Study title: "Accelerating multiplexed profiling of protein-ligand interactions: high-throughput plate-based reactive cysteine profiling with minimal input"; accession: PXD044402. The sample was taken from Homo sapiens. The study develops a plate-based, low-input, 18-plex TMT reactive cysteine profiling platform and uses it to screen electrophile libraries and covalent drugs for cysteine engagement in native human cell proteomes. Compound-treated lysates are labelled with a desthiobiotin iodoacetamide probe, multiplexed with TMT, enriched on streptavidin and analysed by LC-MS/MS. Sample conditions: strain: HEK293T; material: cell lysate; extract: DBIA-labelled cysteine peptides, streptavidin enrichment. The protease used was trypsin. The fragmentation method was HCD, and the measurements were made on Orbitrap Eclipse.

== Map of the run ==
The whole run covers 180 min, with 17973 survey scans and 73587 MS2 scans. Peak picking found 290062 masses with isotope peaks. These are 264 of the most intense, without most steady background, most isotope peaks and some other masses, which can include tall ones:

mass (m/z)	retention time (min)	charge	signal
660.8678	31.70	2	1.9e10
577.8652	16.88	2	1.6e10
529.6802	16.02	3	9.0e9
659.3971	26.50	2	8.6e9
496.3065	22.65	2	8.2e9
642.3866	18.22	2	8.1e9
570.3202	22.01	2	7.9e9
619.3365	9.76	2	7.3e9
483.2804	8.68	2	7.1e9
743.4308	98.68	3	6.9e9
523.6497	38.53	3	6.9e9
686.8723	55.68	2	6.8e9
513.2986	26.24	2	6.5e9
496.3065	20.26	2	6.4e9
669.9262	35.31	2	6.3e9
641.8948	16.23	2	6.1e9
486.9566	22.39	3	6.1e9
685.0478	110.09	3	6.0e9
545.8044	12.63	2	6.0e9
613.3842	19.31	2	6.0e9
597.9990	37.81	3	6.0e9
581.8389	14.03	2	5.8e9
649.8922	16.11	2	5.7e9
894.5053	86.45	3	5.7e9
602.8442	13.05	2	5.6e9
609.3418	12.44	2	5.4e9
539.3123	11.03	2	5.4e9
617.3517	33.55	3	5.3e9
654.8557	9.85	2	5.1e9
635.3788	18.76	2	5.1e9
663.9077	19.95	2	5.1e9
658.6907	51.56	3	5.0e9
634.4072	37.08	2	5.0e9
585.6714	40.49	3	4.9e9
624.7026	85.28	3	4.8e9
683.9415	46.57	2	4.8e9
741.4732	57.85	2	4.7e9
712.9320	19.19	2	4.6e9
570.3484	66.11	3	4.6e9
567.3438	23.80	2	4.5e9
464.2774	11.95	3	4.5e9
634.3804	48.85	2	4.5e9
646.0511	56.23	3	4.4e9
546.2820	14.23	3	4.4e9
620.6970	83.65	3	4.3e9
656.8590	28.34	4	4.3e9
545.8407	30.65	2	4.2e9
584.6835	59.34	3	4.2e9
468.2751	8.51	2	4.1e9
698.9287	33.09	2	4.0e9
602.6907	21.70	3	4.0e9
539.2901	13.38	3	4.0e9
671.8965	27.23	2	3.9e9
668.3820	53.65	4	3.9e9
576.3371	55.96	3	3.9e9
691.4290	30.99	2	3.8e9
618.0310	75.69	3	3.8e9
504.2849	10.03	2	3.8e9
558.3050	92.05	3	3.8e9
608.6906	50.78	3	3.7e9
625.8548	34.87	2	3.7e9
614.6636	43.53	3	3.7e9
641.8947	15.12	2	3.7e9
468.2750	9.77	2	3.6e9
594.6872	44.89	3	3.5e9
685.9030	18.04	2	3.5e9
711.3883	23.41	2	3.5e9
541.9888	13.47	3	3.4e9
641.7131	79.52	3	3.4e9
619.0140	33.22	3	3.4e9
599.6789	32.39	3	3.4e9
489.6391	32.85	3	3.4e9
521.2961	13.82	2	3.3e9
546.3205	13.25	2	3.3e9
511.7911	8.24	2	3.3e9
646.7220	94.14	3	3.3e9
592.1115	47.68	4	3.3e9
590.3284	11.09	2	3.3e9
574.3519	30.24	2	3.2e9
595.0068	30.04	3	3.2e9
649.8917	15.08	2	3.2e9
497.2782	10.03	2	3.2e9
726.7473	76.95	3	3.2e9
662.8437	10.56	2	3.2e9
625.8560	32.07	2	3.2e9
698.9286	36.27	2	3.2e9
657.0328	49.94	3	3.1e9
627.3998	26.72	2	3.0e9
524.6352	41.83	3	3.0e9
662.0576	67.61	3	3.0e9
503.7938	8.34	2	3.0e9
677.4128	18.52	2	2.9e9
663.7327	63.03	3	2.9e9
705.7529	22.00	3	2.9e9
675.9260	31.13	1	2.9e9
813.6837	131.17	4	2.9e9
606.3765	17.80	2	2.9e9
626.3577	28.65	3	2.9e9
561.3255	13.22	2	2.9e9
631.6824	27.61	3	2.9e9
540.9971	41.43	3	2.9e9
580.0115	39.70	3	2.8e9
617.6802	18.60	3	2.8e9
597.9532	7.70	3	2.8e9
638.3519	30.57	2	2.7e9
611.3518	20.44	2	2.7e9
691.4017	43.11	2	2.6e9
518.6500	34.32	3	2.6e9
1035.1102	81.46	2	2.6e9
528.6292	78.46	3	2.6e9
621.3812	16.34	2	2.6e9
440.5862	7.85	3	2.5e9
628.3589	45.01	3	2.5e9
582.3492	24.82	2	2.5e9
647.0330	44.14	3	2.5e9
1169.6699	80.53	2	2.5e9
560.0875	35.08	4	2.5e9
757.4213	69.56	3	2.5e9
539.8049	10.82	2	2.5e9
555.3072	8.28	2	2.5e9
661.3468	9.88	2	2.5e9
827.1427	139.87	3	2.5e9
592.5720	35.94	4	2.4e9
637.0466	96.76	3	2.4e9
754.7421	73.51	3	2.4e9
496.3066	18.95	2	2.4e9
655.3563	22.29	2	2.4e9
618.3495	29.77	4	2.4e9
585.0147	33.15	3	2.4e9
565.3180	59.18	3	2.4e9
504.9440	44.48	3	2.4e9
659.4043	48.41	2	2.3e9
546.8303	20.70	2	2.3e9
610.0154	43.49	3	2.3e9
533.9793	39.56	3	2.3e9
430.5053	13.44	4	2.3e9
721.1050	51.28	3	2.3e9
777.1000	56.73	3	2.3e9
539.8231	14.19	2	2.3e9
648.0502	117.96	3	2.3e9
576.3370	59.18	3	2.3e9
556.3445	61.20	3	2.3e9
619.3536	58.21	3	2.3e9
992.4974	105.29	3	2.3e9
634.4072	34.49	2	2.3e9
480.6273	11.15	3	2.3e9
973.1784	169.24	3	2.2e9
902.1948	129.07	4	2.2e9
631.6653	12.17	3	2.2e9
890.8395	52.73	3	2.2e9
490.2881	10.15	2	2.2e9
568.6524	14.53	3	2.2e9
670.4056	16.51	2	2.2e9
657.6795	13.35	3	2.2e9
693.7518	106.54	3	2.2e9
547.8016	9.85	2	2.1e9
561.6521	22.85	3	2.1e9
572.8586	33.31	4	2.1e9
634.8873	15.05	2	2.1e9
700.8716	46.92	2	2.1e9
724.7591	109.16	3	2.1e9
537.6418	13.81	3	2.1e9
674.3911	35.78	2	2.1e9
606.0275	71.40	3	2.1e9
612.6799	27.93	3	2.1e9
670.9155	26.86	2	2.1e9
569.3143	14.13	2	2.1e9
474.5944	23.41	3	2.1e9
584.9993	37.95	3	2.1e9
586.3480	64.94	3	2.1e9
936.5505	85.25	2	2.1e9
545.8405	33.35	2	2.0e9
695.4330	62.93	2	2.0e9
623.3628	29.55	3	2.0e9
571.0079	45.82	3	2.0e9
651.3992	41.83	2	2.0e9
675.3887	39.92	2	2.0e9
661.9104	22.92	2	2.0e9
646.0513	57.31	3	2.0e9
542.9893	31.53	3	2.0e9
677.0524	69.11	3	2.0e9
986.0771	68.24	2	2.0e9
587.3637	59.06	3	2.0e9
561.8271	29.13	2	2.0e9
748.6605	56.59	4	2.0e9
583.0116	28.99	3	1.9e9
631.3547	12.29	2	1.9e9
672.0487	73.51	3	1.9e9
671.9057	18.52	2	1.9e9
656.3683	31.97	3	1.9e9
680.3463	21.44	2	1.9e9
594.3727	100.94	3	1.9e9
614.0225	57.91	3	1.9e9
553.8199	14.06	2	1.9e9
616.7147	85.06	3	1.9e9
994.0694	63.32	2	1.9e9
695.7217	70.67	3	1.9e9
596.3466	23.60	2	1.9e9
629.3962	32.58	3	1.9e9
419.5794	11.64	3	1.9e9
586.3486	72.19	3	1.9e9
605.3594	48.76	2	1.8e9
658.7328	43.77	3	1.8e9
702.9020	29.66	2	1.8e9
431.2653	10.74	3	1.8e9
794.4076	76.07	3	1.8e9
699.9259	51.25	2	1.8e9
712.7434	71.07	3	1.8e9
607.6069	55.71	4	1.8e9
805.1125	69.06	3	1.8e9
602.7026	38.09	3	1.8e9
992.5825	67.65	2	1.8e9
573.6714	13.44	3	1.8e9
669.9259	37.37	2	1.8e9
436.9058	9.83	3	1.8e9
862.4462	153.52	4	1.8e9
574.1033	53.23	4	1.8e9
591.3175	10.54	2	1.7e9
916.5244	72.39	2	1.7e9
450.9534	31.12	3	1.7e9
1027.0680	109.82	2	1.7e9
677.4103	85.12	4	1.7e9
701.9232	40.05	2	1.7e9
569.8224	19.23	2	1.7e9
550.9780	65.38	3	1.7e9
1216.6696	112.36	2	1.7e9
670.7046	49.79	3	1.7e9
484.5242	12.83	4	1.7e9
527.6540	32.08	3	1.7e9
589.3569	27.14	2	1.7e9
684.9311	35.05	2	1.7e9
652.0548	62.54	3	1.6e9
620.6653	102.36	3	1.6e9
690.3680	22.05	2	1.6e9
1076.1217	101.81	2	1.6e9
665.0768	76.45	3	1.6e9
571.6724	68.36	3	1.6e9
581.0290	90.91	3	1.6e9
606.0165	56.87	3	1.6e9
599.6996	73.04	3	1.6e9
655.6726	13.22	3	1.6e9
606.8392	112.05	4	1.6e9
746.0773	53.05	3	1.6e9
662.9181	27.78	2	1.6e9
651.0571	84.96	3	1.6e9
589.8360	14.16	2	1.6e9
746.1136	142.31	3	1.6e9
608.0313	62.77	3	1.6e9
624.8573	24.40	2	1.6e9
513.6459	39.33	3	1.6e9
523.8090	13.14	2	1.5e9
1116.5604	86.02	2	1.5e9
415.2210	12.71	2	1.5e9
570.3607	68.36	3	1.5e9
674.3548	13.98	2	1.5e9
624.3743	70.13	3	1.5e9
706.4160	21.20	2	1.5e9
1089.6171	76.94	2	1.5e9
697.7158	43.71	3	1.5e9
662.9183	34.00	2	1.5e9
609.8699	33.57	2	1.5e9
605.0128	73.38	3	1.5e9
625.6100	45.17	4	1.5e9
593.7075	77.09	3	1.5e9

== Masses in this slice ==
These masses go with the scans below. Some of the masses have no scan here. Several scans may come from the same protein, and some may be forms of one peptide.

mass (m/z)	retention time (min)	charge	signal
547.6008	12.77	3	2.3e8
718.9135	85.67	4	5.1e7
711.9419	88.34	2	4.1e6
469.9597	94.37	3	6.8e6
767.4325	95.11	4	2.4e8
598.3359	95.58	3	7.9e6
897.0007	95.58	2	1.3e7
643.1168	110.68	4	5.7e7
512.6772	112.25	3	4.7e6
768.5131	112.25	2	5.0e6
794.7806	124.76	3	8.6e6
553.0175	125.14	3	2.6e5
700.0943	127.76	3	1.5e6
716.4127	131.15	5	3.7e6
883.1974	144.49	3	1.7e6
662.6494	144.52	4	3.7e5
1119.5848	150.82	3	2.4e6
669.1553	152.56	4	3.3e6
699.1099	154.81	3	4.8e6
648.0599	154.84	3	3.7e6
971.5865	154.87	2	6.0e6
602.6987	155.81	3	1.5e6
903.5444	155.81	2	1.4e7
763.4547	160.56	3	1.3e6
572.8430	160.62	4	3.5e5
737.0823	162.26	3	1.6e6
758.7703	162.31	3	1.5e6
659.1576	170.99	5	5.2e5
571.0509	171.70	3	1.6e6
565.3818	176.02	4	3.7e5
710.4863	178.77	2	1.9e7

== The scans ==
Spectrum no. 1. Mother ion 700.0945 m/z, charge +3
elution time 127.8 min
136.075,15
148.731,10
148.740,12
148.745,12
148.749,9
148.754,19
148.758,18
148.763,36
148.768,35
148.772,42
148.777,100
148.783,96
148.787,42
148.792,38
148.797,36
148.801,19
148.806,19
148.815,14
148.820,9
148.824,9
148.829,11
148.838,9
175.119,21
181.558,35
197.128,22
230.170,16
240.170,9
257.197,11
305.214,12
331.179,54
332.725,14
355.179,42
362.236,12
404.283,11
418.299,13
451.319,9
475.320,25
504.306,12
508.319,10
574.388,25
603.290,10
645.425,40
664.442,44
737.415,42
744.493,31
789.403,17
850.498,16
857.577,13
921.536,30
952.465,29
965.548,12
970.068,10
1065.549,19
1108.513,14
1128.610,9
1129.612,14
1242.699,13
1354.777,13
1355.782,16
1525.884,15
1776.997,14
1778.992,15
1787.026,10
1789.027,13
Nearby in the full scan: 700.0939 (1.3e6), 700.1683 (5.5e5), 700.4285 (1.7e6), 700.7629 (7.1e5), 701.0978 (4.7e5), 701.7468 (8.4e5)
Peak annotations:
175.119,y1 +R
664.442,y3 +GK[TMTpro]
332.725,y3++
965.548,y5 +WD
1128.610,y6 +Y
1354.777,y8 +LL
362.236,b1 +[TMTpro]-G
475.320,b2 +L
574.388,b3 +V
645.425,b4 +A
744.493,b5 +V
857.577,b6 +L
136.075,imm. Y
305.214,whole tag
1355.782,y8 M+1
ID: [TMTpro]-GLVAVLLYWDGK[TMTpro]R
Confidence in the match: 0.99
Lower-ranked matches: -

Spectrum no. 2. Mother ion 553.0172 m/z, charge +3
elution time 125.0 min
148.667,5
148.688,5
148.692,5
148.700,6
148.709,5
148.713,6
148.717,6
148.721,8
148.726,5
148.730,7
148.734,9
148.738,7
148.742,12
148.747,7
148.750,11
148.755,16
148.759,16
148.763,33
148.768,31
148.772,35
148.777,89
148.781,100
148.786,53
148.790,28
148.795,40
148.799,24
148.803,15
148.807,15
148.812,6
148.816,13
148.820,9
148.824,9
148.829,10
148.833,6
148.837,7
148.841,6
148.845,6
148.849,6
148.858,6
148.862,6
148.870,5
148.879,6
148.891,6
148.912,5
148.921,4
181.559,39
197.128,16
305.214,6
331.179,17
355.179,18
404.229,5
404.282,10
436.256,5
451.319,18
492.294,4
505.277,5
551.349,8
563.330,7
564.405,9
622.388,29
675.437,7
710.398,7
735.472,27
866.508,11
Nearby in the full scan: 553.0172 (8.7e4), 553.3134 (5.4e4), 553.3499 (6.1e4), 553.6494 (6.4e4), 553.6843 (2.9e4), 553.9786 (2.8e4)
Peak annotations:
451.319,y1 +K[TMTpro]
564.405,y2 +L
404.282,b1 +[TMTpro]-V
551.349,b2 +F
622.388,b3 +A
735.472,b4 +L
866.508,b5 +M
675.437,y3-NH3
305.214,whole tag
ID: [TMTpro]-VFALMVQLK[TMTpro]
Confidence in the match: 0.90
Lower-ranked matches: -

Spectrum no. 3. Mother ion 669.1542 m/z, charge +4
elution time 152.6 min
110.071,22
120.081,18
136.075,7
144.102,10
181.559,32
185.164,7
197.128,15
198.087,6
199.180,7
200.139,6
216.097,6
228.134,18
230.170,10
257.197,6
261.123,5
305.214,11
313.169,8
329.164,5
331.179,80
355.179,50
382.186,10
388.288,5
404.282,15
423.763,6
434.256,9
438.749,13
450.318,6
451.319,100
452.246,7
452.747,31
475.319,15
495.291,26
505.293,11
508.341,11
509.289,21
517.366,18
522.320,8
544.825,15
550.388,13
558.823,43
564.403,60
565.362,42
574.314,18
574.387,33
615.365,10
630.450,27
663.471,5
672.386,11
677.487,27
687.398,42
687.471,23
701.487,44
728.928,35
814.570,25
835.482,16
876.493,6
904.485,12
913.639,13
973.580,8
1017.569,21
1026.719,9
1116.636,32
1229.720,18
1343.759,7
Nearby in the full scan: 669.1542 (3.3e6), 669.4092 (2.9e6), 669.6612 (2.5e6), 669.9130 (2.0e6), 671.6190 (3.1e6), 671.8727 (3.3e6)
Peak annotations:
451.319,y1 +K[TMTpro]
508.341,y2 +G
565.362,y3 +G
404.282,b1 +[TMTpro]-V
517.366,b2 +I
630.450,b3 +L
701.487,b4 +A
814.570,b5 +L
913.639,b6 +V
1026.719,b7 +L
382.186,int(PFH)
110.071,imm. H
120.081,imm. F
136.075,imm. Y
305.214,whole tag
ID: [TMTpro]-VILALVLPFHPYVENVGGK[TMTpro]
Confidence in the match: 0.99
Lower-ranked matches: -

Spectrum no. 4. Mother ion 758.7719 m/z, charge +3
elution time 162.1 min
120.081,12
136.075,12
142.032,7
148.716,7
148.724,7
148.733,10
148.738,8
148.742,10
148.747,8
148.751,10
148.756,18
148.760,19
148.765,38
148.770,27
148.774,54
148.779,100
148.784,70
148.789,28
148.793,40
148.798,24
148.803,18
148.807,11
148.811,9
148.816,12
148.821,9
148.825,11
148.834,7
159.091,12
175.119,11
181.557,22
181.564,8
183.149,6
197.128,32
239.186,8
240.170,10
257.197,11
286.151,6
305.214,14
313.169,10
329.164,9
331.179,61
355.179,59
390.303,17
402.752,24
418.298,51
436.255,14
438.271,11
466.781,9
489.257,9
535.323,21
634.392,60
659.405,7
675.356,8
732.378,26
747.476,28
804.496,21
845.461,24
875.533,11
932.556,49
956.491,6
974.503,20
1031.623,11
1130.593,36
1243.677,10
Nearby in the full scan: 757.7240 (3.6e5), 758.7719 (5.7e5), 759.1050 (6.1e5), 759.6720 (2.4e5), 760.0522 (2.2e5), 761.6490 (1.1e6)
Peak annotations:
175.119,y1 +R
489.257,y3 +WQ
675.356,y5 +SV
732.378,y6 +G
845.461,y7 +L
974.503,y8 +E
1130.593,y10 +GV
1243.677,y11 +I
436.255,b1 +[TMTpro]-M
535.323,b2 +V
634.392,b3 +V
747.476,b4 +I
804.496,b5 +G
875.533,b6 +A
932.556,b7 +G
1031.623,b8 +V
286.151,y2-NH3
956.491,y8-H2O
159.091,imm. W
305.214,whole tag
ID: [TMTpro]-MVVIGAGVIGVELGSVWQR
Confidence in the match: 0.99
Lower-ranked matches: -

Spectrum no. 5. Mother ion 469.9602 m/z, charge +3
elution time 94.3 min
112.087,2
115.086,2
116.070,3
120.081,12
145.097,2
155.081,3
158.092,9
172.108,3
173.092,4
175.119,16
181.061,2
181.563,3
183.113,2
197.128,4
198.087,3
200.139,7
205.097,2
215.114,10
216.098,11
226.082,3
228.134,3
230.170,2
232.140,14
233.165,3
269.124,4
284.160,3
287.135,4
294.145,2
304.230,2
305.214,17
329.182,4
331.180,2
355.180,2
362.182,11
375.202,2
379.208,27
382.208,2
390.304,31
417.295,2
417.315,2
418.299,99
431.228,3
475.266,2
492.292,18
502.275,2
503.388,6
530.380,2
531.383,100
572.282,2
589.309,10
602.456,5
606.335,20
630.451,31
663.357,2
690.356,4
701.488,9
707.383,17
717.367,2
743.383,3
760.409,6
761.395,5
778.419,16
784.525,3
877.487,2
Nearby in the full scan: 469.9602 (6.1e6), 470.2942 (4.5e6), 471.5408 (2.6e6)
Peak annotations:
175.119,y1 +R
232.140,y2 +G
379.208,y3 +F
492.292,y4 +L
606.335,y5 +N
707.383,y6 +T
778.419,y7 +A
877.487,y8 +V
418.299,b1 +[TMTpro]-I
531.383,b2 +L
630.451,b3 +V
701.488,b4 +A
158.092,y1-NH3
215.114,y2-NH3
362.182,y3-NH3
475.266,y4-NH3
589.309,y5-NH3
690.356,y6-NH3
760.409,y7-H2O
761.395,y7-NH3
784.525,b5-H2O
390.304,a1
503.388,a2
602.456,a3
145.097,int(AT-CO)
155.081,int(AT-H2O)
173.092,int(AT)
198.087,int(TN-H2O)
200.139,int(NL-CO)
205.097,int(FG)
216.098,int(TN)
228.134,int(NL)
269.124,int(ATN-H2O)
287.135,int(ATN)
329.182,int(TNL)
375.202,int(NLF)
112.087,imm. R-NH3
120.081,imm. F
305.214,whole tag
ID: [TMTpro]-ILVATNLFGR
Confidence in the match: 0.99
Lower-ranked matches: -

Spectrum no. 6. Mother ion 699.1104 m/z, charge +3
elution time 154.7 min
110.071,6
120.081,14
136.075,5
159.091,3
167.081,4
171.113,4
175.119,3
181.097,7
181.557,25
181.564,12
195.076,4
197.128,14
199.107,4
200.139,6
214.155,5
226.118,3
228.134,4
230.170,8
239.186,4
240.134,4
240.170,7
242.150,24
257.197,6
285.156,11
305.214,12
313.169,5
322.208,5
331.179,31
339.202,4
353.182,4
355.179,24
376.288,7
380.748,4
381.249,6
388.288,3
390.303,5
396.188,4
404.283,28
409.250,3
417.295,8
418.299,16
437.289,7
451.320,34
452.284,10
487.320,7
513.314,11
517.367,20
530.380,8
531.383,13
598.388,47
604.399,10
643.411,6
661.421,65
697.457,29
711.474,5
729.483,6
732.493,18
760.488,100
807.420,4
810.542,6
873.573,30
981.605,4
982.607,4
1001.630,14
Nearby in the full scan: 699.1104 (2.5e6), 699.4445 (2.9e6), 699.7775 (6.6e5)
Peak annotations:
451.320,y1 +K[TMTpro]
598.388,y2 +F
697.457,y3 +V
810.542,y4 +I
981.605,y6 +GN
404.283,b1 +[TMTpro]-V
517.367,b2 +I
604.399,b3 +S
661.421,b4 +G
760.488,b5 +V
873.573,b6 +L
1001.630,b7 +Q
643.411,b4-H2O
376.288,a1
732.493,a5
171.113,int(LG)
200.139,int(NI-CO)
214.155,int(LQ-CO)
228.134,int(NI)
242.150,int(LQ)
285.156,int(LGN)
120.081,imm. F
305.214,whole tag
982.607,y6 M+1
ID: [TMTpro]-VISGVLQLGNIVFK[TMTpro]
Confidence in the match: 0.99
Lower-ranked matches: -

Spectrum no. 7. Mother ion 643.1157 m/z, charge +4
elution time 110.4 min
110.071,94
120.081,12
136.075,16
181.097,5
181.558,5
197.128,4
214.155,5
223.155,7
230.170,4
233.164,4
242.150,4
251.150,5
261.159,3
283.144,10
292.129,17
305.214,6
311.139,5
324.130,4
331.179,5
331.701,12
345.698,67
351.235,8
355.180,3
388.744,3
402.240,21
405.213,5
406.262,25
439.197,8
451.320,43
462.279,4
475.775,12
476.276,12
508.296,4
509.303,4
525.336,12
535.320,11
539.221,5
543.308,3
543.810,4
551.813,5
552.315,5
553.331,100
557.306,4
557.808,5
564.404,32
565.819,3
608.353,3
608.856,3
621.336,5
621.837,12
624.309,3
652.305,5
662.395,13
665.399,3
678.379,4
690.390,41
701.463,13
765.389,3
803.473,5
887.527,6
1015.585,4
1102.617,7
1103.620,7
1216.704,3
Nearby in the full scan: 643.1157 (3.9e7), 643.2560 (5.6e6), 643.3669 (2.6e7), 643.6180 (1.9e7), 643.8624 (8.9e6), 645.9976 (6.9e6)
Peak annotations:
451.320,y1 +K[TMTpro]
564.404,y2 +L
701.463,y3 +H
351.235,y3++
887.527,y5 +GE
1015.585,y7 +GA
508.296,y7++
1102.617,y8 +S
551.813,y8++
608.353,y9++ +L
406.262,b1 +[TMTpro]-T
553.331,b2 +F
690.390,b3 +H
345.698,b3++
803.473,b4 +I
402.240,b4++
475.775,b5++ +F
557.306,b6++ +Y
621.336,b7++ +Q
535.320,b2-H2O
525.336,a2
662.395,a3
214.155,int(QL-CO)
223.155,int(HI-CO)
233.164,int(IF-CO)
242.150,int(QL)
251.150,int(HI)
261.159,int(IF)
283.144,int(FY-CO)
292.129,int(YQ)
311.139,int(FY)
324.130,int(GEH)
405.213,int(YQL)
439.197,int(FYQ)
110.071,imm. H
120.081,imm. F
136.075,imm. Y
305.214,whole tag
476.276,b5++ M+1
552.315,y8++ M+1
557.808,b6++ M+1
608.856,y9++ M+1
1103.620,y8 M+1
ID: [TMTpro]-TFHIFYQLLSGAGEHLK[TMTpro]
Confidence in the match: 0.99
Lower-ranked matches: -

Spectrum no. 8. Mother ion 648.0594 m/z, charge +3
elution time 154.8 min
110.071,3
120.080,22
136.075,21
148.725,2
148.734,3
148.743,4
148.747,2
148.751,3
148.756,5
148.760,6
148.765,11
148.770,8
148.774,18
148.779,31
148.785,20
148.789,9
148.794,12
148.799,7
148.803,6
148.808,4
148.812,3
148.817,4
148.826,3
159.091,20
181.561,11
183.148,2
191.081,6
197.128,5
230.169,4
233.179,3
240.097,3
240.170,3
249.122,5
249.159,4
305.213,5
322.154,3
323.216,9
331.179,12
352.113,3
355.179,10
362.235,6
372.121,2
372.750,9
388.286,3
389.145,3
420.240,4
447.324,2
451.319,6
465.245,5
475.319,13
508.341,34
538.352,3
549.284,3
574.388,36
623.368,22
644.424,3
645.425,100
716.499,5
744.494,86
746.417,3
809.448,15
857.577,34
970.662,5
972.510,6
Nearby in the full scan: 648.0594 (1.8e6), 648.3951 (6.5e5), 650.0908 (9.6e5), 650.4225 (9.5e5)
Relative to scan 1, the neutral mass is about 156.11 Da lighter. The peaks in common include that scan's b1, b2, b3, b4, b5 and b6. Moved by the same mass: that scan's y3 to 508.341 (y2 here), y5 to 809.448 (y4 here), y6 to 972.510 (y5 here).
Peak annotations:
451.319,y1 +K[TMTpro]
508.341,y2 +G
623.368,y3 +D
809.448,y4 +W
972.510,y5 +Y
362.235,b1 +[TMTpro]-G
475.319,b2 +L
574.388,b3 +V
645.425,b4 +A
744.494,b5 +V
857.577,b6 +L
970.662,b7 +L
447.324,a2
716.499,a5
136.075,imm. Y
159.091,imm. W
305.213,whole tag
ID: [TMTpro]-GLVAVLLYWDGK[TMTpro]
Confidence in the match: 0.99
Lower-ranked matches: -

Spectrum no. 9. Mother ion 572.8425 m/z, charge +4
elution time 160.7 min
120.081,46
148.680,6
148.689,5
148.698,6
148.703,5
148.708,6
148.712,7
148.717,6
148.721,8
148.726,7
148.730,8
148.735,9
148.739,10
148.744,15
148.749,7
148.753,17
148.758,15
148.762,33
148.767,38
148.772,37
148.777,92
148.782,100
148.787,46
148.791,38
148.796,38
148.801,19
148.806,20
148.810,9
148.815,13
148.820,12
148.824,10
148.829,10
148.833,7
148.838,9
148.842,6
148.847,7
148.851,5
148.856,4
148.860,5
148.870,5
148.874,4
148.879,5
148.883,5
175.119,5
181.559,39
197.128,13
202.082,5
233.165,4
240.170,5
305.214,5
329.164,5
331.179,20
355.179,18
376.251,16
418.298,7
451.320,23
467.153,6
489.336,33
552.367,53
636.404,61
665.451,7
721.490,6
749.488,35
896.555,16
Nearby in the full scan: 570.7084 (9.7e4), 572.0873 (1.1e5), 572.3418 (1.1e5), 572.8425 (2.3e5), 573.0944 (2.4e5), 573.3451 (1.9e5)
Peak annotations:
451.320,y1 +K[TMTpro]
552.367,y2 +T
665.451,y3 +I
376.251,b1 +[TMTpro]-A
489.336,b2 +I
636.404,b3 +F
749.488,b4 +I
896.555,b5 +F
721.490,a4
120.081,imm. F
305.214,whole tag
ID: [TMTpro]-AIFIFLSNAGGDLITK[TMTpro]
Confidence in the match: 0.99
Lower-ranked matches: -

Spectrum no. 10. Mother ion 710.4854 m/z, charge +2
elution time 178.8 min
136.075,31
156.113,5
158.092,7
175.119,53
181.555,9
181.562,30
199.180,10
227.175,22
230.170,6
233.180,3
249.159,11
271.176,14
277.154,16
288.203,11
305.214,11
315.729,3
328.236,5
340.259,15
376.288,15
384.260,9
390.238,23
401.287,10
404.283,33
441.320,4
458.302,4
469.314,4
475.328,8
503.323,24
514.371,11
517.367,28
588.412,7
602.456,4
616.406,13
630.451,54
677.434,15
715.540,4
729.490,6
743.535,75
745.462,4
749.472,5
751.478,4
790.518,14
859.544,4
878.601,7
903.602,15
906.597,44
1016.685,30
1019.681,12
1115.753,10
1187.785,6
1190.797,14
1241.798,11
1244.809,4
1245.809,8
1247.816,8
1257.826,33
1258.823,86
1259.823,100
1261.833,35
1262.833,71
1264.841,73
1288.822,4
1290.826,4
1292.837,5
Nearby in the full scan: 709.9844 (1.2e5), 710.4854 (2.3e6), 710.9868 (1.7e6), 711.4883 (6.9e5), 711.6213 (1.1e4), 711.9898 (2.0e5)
Peak annotations:
175.119,y1 +R
288.203,y2 +L
401.287,y3 +L
514.371,y4 +I
677.434,y5 +Y
790.518,y6 +L
903.602,y7 +L
1016.685,y8 +L
404.283,b1 +[TMTpro]-V
517.367,b2 +L
630.451,b3 +L
743.535,b4 +L
906.597,b5 +Y
1019.681,b6 +I
158.092,y1-NH3
271.176,y2-NH3
384.260,y3-NH3
376.288,a1
602.456,a3
715.540,a4
878.601,a5
340.259,int(LLL)
390.238,int(LLY)
503.323,int(LLLY)
136.075,imm. Y
305.214,whole tag
ID: [TMTpro]-VLLLYILLR
Confidence in the match: 0.99
Lower-ranked matches: -

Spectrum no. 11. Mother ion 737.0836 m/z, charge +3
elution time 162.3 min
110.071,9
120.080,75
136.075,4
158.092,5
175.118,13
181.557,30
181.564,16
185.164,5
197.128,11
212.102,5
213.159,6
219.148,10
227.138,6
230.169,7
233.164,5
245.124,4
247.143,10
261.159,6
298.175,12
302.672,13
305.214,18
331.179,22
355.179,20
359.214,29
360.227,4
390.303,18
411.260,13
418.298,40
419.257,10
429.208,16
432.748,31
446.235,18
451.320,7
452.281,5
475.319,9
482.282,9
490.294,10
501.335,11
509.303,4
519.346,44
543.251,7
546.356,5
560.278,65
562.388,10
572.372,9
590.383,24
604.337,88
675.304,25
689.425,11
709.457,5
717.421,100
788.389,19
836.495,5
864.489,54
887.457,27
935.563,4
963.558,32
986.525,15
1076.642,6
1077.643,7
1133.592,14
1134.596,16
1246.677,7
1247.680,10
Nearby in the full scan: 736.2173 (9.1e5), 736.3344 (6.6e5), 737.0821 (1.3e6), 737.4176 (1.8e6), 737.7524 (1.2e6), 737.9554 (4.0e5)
Peak annotations:
175.118,y1 +R
446.235,y4 +PSS
560.278,y5 +N
675.304,y6 +D
788.389,y7 +L
887.457,y8 +V
986.525,y9 +V
1133.592,y10 +F
1246.677,y11 +I
419.257,b1 +[TMTpro]-N
490.294,b2 +A
604.337,b3 +N
717.421,b4 +I
864.489,b5 +F
963.558,b6 +V
1076.642,b7 +I
158.092,y1-NH3
245.124,y2-NH3
429.208,y4-NH3
543.251,y5-NH3
689.425,a4
836.495,a5
935.563,a6
185.164,int(VI-CO)
212.102,int(NP)
213.159,int(VI)
219.148,int(FV-CO)
233.164,int(IF-CO)
247.143,int(FV)
261.159,int(IF)
360.227,int(IFV)
120.080,imm. F
305.214,whole tag
1077.643,b7 M+1
1134.596,y10 M+1
1247.680,y11 M+1
ID: [TMTpro]-NANIFVIFVVLDNPSSR
Confidence in the match: 0.99
Lower-ranked matches: -

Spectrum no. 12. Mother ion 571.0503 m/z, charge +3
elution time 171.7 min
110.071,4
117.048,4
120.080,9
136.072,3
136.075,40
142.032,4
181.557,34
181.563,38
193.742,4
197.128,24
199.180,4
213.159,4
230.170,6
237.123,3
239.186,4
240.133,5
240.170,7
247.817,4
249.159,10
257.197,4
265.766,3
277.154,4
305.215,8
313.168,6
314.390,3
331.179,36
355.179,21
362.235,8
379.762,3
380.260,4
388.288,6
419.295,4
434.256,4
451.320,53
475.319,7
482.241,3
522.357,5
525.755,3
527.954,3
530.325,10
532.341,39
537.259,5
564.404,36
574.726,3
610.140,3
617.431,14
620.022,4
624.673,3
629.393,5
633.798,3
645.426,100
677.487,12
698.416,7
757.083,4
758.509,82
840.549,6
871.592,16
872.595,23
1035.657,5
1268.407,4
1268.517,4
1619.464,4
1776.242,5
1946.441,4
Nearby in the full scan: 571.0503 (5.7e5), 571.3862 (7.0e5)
Peak annotations:
451.320,y1 +K[TMTpro]
564.404,y2 +L
677.487,y3 +L
840.549,y4 +Y
362.235,b1 +[TMTpro]-G
475.319,b2 +L
532.341,b3 +G
645.426,b4 +I
758.509,b5 +I
871.592,b6 +I
617.431,a4
249.159,int(IY-CO)
277.154,int(IY)
136.075,imm. Y
305.215,whole tag
ID: [TMTpro]-GLGIIIYLLK[TMTpro]
Confidence in the match: 0.99
Lower-ranked matches: -

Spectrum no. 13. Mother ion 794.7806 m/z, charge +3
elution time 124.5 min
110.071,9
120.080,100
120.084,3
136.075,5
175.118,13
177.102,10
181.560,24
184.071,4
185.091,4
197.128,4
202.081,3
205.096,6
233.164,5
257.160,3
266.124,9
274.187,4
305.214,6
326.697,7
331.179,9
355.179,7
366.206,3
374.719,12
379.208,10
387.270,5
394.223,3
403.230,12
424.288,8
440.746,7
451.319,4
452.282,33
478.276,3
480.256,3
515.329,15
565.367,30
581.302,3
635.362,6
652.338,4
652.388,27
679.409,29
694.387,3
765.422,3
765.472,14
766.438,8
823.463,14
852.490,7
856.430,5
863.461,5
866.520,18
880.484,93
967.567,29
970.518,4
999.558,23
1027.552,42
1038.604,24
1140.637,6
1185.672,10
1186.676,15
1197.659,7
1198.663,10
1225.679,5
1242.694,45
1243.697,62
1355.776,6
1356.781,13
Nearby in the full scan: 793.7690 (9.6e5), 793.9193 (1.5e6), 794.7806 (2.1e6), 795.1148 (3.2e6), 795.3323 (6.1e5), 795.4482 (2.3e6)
Peak annotations:
175.118,y1 +R
274.187,y2 +V
387.270,y3 +I
515.329,y4 +Q
652.388,y5 +H
326.697,y5++
765.472,y6 +I
866.520,y7 +T
967.567,y8 +T
1038.604,y9 +A
1185.672,y10 +F
1242.694,y11 +G
1355.776,y12 +I
452.282,b1 +[TMTpro]-F
565.367,b2 +L
679.409,b3 +N
766.438,b4 +S
823.463,b5 +G
880.484,b6 +G
1027.552,b7 +F
1140.637,b8 +I
1197.659,b9 +G
257.160,y2-NH3
635.362,y5-NH3
863.461,b6-NH3
424.288,a1
852.490,a6
999.558,a7
177.102,int(GF-CO)
184.071,int(NS-H2O)
202.081,int(NS)
205.096,int(GF)
266.124,int(HQ)
379.208,int(IHQ)
478.276,int(HQIV)
480.256,int(TIHQ)
110.071,imm. H
120.080,imm. F
305.214,whole tag
1186.676,y10 M+1
1198.663,b9 M+1
1243.697,y11 M+1
ID: [TMTpro]-FLNSGGFIGFATTIHQIVR
Confidence in the match: 0.99
Lower-ranked matches: -

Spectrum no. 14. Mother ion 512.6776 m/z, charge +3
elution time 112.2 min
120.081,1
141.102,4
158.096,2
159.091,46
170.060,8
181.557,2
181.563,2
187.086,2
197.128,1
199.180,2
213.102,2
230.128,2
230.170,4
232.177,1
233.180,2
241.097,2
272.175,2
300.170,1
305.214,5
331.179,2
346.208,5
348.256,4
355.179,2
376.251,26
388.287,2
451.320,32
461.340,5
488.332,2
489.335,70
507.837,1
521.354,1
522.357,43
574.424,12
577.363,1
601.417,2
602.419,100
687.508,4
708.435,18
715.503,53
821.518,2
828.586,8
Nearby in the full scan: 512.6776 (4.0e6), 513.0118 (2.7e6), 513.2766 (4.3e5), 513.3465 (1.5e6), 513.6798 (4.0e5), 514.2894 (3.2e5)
Peak annotations:
451.320,y1 +K[TMTpro]
522.357,y2 +A
708.435,y3 +W
821.518,y4 +I
376.251,b1 +[TMTpro]-A
489.335,b2 +L
602.419,b3 +I
715.503,b4 +I
828.586,b5 +I
346.208,y3-NH3++
348.256,a1
461.340,a2
574.424,a3
687.508,a4
272.175,int(IW-CO)
300.170,int(IW)
159.091,imm. W
305.214,whole tag
ID: [TMTpro]-ALIIIWAK[TMTpro]
Confidence in the match: 0.99
Lower-ranked matches: -

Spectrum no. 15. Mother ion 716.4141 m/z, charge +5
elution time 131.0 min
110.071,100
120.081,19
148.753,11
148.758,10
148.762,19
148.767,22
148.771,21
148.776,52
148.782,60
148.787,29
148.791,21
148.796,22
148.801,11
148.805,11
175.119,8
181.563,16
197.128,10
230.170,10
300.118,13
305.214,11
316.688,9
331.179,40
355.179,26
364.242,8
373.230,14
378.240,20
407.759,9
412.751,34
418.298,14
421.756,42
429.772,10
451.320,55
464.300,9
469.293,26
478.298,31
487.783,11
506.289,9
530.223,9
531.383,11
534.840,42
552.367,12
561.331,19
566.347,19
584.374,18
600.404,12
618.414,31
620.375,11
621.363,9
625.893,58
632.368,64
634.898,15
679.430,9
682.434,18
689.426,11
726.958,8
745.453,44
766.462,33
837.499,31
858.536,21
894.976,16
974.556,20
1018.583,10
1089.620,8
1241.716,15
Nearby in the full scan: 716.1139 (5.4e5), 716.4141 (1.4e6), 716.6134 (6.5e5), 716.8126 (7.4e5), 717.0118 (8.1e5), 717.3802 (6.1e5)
Peak annotations:
451.320,y1 +K[TMTpro]
566.347,y2 +D
679.430,y3 +L
766.462,y4 +S
837.499,y5 +A
974.556,y6 +H
487.783,y6++
1241.716,y9 +PAV
621.363,y9++
894.976,y14++
418.298,b1 +[TMTpro]-L
531.383,b2 +L
618.414,b3 +S
378.240,b4++ +H
421.756,b5++ +S
478.298,b6++ +L
534.840,b7++ +L
584.374,b8++ +V
634.898,b9++ +T
726.958,b11++ +LA
600.404,b3-H2O
412.751,b5-H2O++
469.293,b6-H2O++
625.893,b9-H2O++
682.434,b10-H2O++
300.118,int(PSD)
110.071,imm. H
120.081,imm. F
305.214,whole tag
ID: [TMTpro]-LLSHSLLVTLASHLPSDFTPAVHASLDK[TMTpro]
Confidence in the match: 0.99
Lower-ranked matches: -

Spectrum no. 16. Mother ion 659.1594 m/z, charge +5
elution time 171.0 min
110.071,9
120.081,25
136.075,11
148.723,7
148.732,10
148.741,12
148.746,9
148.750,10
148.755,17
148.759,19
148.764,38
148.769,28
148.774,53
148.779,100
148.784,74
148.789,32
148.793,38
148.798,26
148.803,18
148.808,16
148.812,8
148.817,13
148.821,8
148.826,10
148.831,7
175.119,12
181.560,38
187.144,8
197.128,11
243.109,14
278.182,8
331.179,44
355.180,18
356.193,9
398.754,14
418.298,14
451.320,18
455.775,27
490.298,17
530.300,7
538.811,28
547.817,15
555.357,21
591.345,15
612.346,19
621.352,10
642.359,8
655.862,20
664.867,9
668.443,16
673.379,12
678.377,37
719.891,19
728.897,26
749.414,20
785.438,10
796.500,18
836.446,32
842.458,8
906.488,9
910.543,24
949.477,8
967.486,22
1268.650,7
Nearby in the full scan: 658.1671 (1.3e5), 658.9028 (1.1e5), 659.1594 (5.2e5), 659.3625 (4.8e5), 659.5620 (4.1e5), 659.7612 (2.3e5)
Peak annotations:
175.119,y1 +R
490.298,y4 +TTL
591.345,y5 +T
678.377,y6 +S
749.414,y7 +A
836.446,y8 +S
967.486,y9 +M
1268.650,y12 +STI
418.298,b1 +[TMTpro]-L
555.357,b2 +H
278.182,b2++
668.443,b3 +I
796.500,b4 +Q
398.754,b4++
910.543,b5 +N
455.775,b5++
547.817,b7++ +PS
621.352,b8++ +F
664.867,b9++ +S
728.897,b10++ +Q
785.438,b11++ +I
842.458,b12++ +N
906.488,b13++ +Q
331.179,y6-NH3++
949.477,y9-H2O
538.811,b7-H2O++
612.346,b8-H2O++
655.862,b9-H2O++
719.891,b10-H2O++
243.109,int(QN)
356.193,int(IQN)
110.071,imm. H
120.081,imm. F
ID: [TMTpro]-LHIQNPSFSQINQLVSTIMSASTTTLR
Confidence in the match: 0.99
Lower-ranked matches: -

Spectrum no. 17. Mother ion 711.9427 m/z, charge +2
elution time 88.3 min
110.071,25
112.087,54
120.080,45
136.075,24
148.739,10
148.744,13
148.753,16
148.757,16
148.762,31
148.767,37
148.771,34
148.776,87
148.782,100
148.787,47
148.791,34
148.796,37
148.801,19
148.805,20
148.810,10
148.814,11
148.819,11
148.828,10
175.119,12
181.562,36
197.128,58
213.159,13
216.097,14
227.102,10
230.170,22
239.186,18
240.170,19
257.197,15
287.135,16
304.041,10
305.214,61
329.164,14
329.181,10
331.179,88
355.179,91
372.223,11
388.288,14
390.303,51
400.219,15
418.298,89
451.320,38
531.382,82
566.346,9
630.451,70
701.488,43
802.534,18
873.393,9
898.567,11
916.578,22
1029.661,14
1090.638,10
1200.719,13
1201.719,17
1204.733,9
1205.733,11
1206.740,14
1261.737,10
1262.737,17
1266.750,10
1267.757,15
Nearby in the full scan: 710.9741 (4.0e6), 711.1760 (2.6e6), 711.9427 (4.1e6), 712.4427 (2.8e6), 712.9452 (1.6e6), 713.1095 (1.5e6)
Peak annotations: none
ID: unidentified

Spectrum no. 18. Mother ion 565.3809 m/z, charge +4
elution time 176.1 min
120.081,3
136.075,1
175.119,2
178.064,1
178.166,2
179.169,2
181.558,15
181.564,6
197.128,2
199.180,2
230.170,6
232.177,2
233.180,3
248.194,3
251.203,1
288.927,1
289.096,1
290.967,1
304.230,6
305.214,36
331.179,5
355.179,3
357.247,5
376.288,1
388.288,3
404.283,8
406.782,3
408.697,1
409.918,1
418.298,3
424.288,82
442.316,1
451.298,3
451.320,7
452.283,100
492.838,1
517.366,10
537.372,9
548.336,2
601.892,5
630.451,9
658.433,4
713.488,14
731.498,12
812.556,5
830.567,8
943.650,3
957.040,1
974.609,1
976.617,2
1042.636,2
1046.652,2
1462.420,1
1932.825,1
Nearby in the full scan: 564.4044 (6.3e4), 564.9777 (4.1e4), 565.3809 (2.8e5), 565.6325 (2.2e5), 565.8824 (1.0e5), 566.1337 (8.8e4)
Peak annotations:
451.320,y1 +K[TMTpro]
442.316,y2++ +K[TMTpro]
492.838,y3++ +T
601.892,y5++ +AF
658.433,y6++ +I
404.283,b1 +[TMTpro]-V
517.366,b2 +L
630.451,b3 +L
731.498,b4 +T
830.567,b5 +V
943.650,b6 +L
713.488,b4-H2O
812.556,b5-H2O
376.288,a1
120.081,imm. F
305.214,whole tag
ID: [TMTpro]-VLLTVLIAFTK[TMTpro]K[TMTpro]
Confidence in the match: 0.99
Lower-ranked matches: -

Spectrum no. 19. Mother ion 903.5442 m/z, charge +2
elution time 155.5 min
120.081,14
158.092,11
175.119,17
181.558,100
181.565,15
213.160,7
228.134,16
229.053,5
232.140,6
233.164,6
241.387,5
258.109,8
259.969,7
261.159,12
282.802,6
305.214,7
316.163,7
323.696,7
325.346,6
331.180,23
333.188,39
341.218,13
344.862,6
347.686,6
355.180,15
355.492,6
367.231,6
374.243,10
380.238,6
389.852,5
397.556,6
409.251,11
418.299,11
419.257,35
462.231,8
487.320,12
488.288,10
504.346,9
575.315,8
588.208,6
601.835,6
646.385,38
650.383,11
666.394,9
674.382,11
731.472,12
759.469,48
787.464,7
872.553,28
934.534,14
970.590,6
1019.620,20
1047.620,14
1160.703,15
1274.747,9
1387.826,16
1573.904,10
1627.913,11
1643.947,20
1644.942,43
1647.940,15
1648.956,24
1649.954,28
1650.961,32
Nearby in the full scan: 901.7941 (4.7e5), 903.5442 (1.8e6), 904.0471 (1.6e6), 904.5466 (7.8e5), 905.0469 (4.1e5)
Peak annotations:
175.119,y1 +R
232.140,y2 +G
333.188,y3 +T
462.231,y4 +E
575.315,y5 +L
674.382,y6 +V
787.464,y7 +I
934.534,y8 +F
1047.620,y9 +I
1160.703,y10 +L
1274.747,y11 +N
1387.826,y12 +L
419.257,b1 +[TMTpro]-N
646.385,b3 +LN
759.469,b4 +L
872.553,b5 +I
1019.620,b6 +F
158.092,y1-NH3
316.163,y3-NH3
504.346,a2
731.472,a4
341.218,int(LNL)
374.243,int(LIF)
488.288,int(NLIF)
120.081,imm. F
305.214,whole tag
ID: [TMTpro]-NLNLIFIVLETGR
Confidence in the match: 0.99
Lower-ranked matches: -

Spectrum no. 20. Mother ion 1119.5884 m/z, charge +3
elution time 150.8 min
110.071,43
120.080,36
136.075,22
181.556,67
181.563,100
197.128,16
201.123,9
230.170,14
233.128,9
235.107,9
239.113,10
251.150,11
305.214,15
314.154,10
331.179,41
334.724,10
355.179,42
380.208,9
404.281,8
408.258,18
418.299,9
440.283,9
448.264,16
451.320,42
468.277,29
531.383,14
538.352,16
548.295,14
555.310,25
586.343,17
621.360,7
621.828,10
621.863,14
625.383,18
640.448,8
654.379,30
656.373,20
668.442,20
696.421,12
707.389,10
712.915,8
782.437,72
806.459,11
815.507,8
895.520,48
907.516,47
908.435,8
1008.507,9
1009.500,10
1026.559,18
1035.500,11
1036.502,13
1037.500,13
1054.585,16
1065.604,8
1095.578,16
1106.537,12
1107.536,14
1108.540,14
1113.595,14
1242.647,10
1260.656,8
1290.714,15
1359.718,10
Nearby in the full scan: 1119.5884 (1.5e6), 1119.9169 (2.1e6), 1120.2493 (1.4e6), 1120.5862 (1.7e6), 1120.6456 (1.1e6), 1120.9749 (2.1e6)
Peak annotations:
451.320,y1 +K[TMTpro]
538.352,y2 +S
625.383,y3 +S
696.421,y4 +A
907.516,y6 +PN
1054.585,y7 +F
468.277,b1 +[TMTpro]-Y
555.310,b2 +S
654.379,b3 +V
782.437,b4 +Q
895.520,b5 +L
1026.559,b6 +M
1113.595,b7 +S
1260.656,b8 +F
1359.718,b9 +V
1095.578,b7-H2O
1242.647,b8-H2O
440.283,a1
201.123,int(LS)
235.107,int(SF)
239.113,int(TH)
251.150,int(HL)
110.071,imm. H
120.080,imm. F
136.075,imm. Y
305.214,whole tag
ID: [TMTpro]-YSVQLMSFVYNLSDTHLFPNASSK[TMTpro]
Confidence in the match: 0.99
Lower-ranked matches: -

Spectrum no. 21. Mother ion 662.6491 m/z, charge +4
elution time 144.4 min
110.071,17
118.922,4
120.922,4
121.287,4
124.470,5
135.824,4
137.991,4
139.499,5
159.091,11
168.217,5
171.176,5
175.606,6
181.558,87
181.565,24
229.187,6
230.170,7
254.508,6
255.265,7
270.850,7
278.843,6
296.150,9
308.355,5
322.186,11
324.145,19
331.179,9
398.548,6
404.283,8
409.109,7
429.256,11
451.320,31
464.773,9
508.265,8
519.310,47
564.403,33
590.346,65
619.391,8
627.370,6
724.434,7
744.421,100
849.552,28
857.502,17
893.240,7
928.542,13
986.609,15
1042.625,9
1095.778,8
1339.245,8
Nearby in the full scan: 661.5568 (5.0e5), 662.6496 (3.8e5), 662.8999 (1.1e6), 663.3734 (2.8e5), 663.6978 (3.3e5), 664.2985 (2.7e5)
Peak annotations:
451.320,y1 +K[TMTpro]
564.403,y2 +L
849.552,y4 +WV
986.609,y5 +H
404.283,b1 +[TMTpro]-V
519.310,b2 +D
590.346,b3 +A
744.421,b5 +PG
857.502,b6 +L
928.542,b7 +A
296.150,int(HW-CO)
322.186,int(ALH)
324.145,int(HW)
508.265,int(ALHW)
110.071,imm. H
159.091,imm. W
ID: [TMTpro]-VDAPGLALLALHWHWVLK[TMTpro]
Confidence in the match: 0.99
Lower-ranked matches: -

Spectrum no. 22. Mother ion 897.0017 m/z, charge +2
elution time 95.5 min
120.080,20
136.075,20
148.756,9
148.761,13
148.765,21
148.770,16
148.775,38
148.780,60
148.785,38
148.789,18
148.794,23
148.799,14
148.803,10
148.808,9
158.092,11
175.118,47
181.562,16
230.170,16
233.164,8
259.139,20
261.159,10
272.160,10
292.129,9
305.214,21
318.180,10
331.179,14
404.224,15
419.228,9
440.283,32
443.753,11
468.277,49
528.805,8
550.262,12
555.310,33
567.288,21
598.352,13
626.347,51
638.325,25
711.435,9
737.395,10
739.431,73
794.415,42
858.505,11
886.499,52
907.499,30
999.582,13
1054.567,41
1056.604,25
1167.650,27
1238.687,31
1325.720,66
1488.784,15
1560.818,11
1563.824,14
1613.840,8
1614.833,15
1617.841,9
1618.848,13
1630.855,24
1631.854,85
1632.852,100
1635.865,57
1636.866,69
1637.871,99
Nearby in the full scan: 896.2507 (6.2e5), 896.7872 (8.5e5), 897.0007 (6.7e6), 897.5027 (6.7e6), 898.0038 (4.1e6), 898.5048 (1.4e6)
Peak annotations:
175.118,y1 +R
404.224,y4 +GAT
567.288,y5 +Y
638.325,y6 +A
737.395,y7 +V
794.415,y8 +G
907.499,y9 +L
1054.567,y10 +F
1167.650,y11 +L
1238.687,y12 +A
1325.720,y13 +S
468.277,b1 +[TMTpro]-Y
555.310,b2 +S
626.347,b3 +A
739.431,b4 +L
886.499,b5 +F
999.582,b6 +L
1056.604,b7 +G
158.092,y1-NH3
259.139,y2-NH3
550.262,y5-NH3
440.283,a1
598.352,a3
711.435,a4
858.505,a5
233.164,int(LF-CO)
261.159,int(LF)
272.160,int(SAL)
292.129,int(AYG)
318.180,int(FLG)
419.228,int(SALF)
120.080,imm. F
136.075,imm. Y
305.214,whole tag
ID: [TMTpro]-YSALFLGVAYGATR
Confidence in the match: 0.99
Lower-ranked matches: -

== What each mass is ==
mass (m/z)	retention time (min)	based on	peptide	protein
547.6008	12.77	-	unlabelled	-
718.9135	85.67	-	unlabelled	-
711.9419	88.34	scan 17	unlabelled	-
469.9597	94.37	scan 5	[TMTpro]-ILVATNLFGR	DDX39B (or a close relative)
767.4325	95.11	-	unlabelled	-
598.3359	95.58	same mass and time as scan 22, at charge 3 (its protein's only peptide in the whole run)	[TMTpro]-YSALFLGVAYGATR	ATP5ME (rests on one peptide)
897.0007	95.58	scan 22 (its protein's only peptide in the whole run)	[TMTpro]-YSALFLGVAYGATR	ATP5ME (rests on one peptide)
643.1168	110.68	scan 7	[TMTpro]-TFHIFYQLLSGAGEHLK[TMTpro]	MYH10
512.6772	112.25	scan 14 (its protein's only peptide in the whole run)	[TMTpro]-ALIIIWAK[TMTpro]	GEMIN4 (rests on one peptide)
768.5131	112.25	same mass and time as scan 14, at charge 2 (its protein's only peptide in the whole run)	[TMTpro]-ALIIIWAK[TMTpro]	GEMIN4 (rests on one peptide)
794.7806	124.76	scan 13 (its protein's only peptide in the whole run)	[TMTpro]-FLNSGGFIGFATTIHQIVR	PLOD3 (rests on one peptide)
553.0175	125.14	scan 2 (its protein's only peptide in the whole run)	[TMTpro]-VFALMVQLK[TMTpro]	CCHCR1 (rests on one peptide)
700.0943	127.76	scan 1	[TMTpro]-GLVAVLLYWDGK[TMTpro]R	NUP205
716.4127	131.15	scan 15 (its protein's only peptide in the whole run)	[TMTpro]-LLSHSLLVTLASHLPSDFTPAVHASLDK[TMTpro]	HBA of Bos taurus (or a close relative), a contaminant (rests on one peptide)
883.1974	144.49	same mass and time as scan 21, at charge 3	[TMTpro]-VDAPGLALLALHWHWVLK[TMTpro]	MDN1
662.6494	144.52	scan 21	[TMTpro]-VDAPGLALLALHWHWVLK[TMTpro]	MDN1
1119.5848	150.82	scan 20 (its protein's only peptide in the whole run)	[TMTpro]-YSVQLMSFVYNLSDTHLFPNASSK[TMTpro]	LAMP1 (rests on one peptide)
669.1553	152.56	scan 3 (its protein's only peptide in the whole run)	[TMTpro]-VILALVLPFHPYVENVGGK[TMTpro]	METTL9 (rests on one peptide)
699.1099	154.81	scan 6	[TMTpro]-VISGVLQLGNIVFK[TMTpro]	MYH9
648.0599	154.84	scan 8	[TMTpro]-GLVAVLLYWDGK[TMTpro]	NUP205
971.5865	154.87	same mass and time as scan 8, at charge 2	[TMTpro]-GLVAVLLYWDGK[TMTpro]	NUP205
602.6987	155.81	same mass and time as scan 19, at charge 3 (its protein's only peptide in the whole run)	[TMTpro]-NLNLIFIVLETGR	NABP2 (rests on one peptide)
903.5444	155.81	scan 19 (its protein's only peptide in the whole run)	[TMTpro]-NLNLIFIVLETGR	NABP2 (rests on one peptide)
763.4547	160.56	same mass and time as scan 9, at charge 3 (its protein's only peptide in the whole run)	[TMTpro]-AIFIFLSNAGGDLITK[TMTpro]	TOR1B (rests on one peptide)
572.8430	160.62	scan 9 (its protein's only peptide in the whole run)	[TMTpro]-AIFIFLSNAGGDLITK[TMTpro]	TOR1B (rests on one peptide)
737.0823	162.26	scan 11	[TMTpro]-NANIFVIFVVLDNPSSR	MDN1
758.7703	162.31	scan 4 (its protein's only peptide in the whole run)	[TMTpro]-MVVIGAGVIGVELGSVWQR	DLD (rests on one peptide)
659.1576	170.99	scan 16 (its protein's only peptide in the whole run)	[TMTpro]-LHIQNPSFSQINQLVSTIMSASTTTLR	TUBG2 (or a close relative) (rests on one peptide)
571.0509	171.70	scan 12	[TMTpro]-GLGIIIYLLK[TMTpro]	NUP205
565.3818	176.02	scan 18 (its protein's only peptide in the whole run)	[TMTpro]-VLLTVLIAFTK[TMTpro]K[TMTpro]	NAA35 (rests on one peptide)
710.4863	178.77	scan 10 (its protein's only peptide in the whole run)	[TMTpro]-VLLLYILLR	STXBP2 (rests on one peptide)

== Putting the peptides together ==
- Scans 1, 8 and 12: 3 peptides of Nuclear pore complex protein Nup205 (NUP205, Q92621). These scans cover residues 128-140 and 1811-1820 of its 2012 residues.
- Scans 11 and 21: 2 peptides of Midasin (MDN1, Q9NU22). These scans cover residues 2736-2753 and 5518-5534 of its 5596 residues.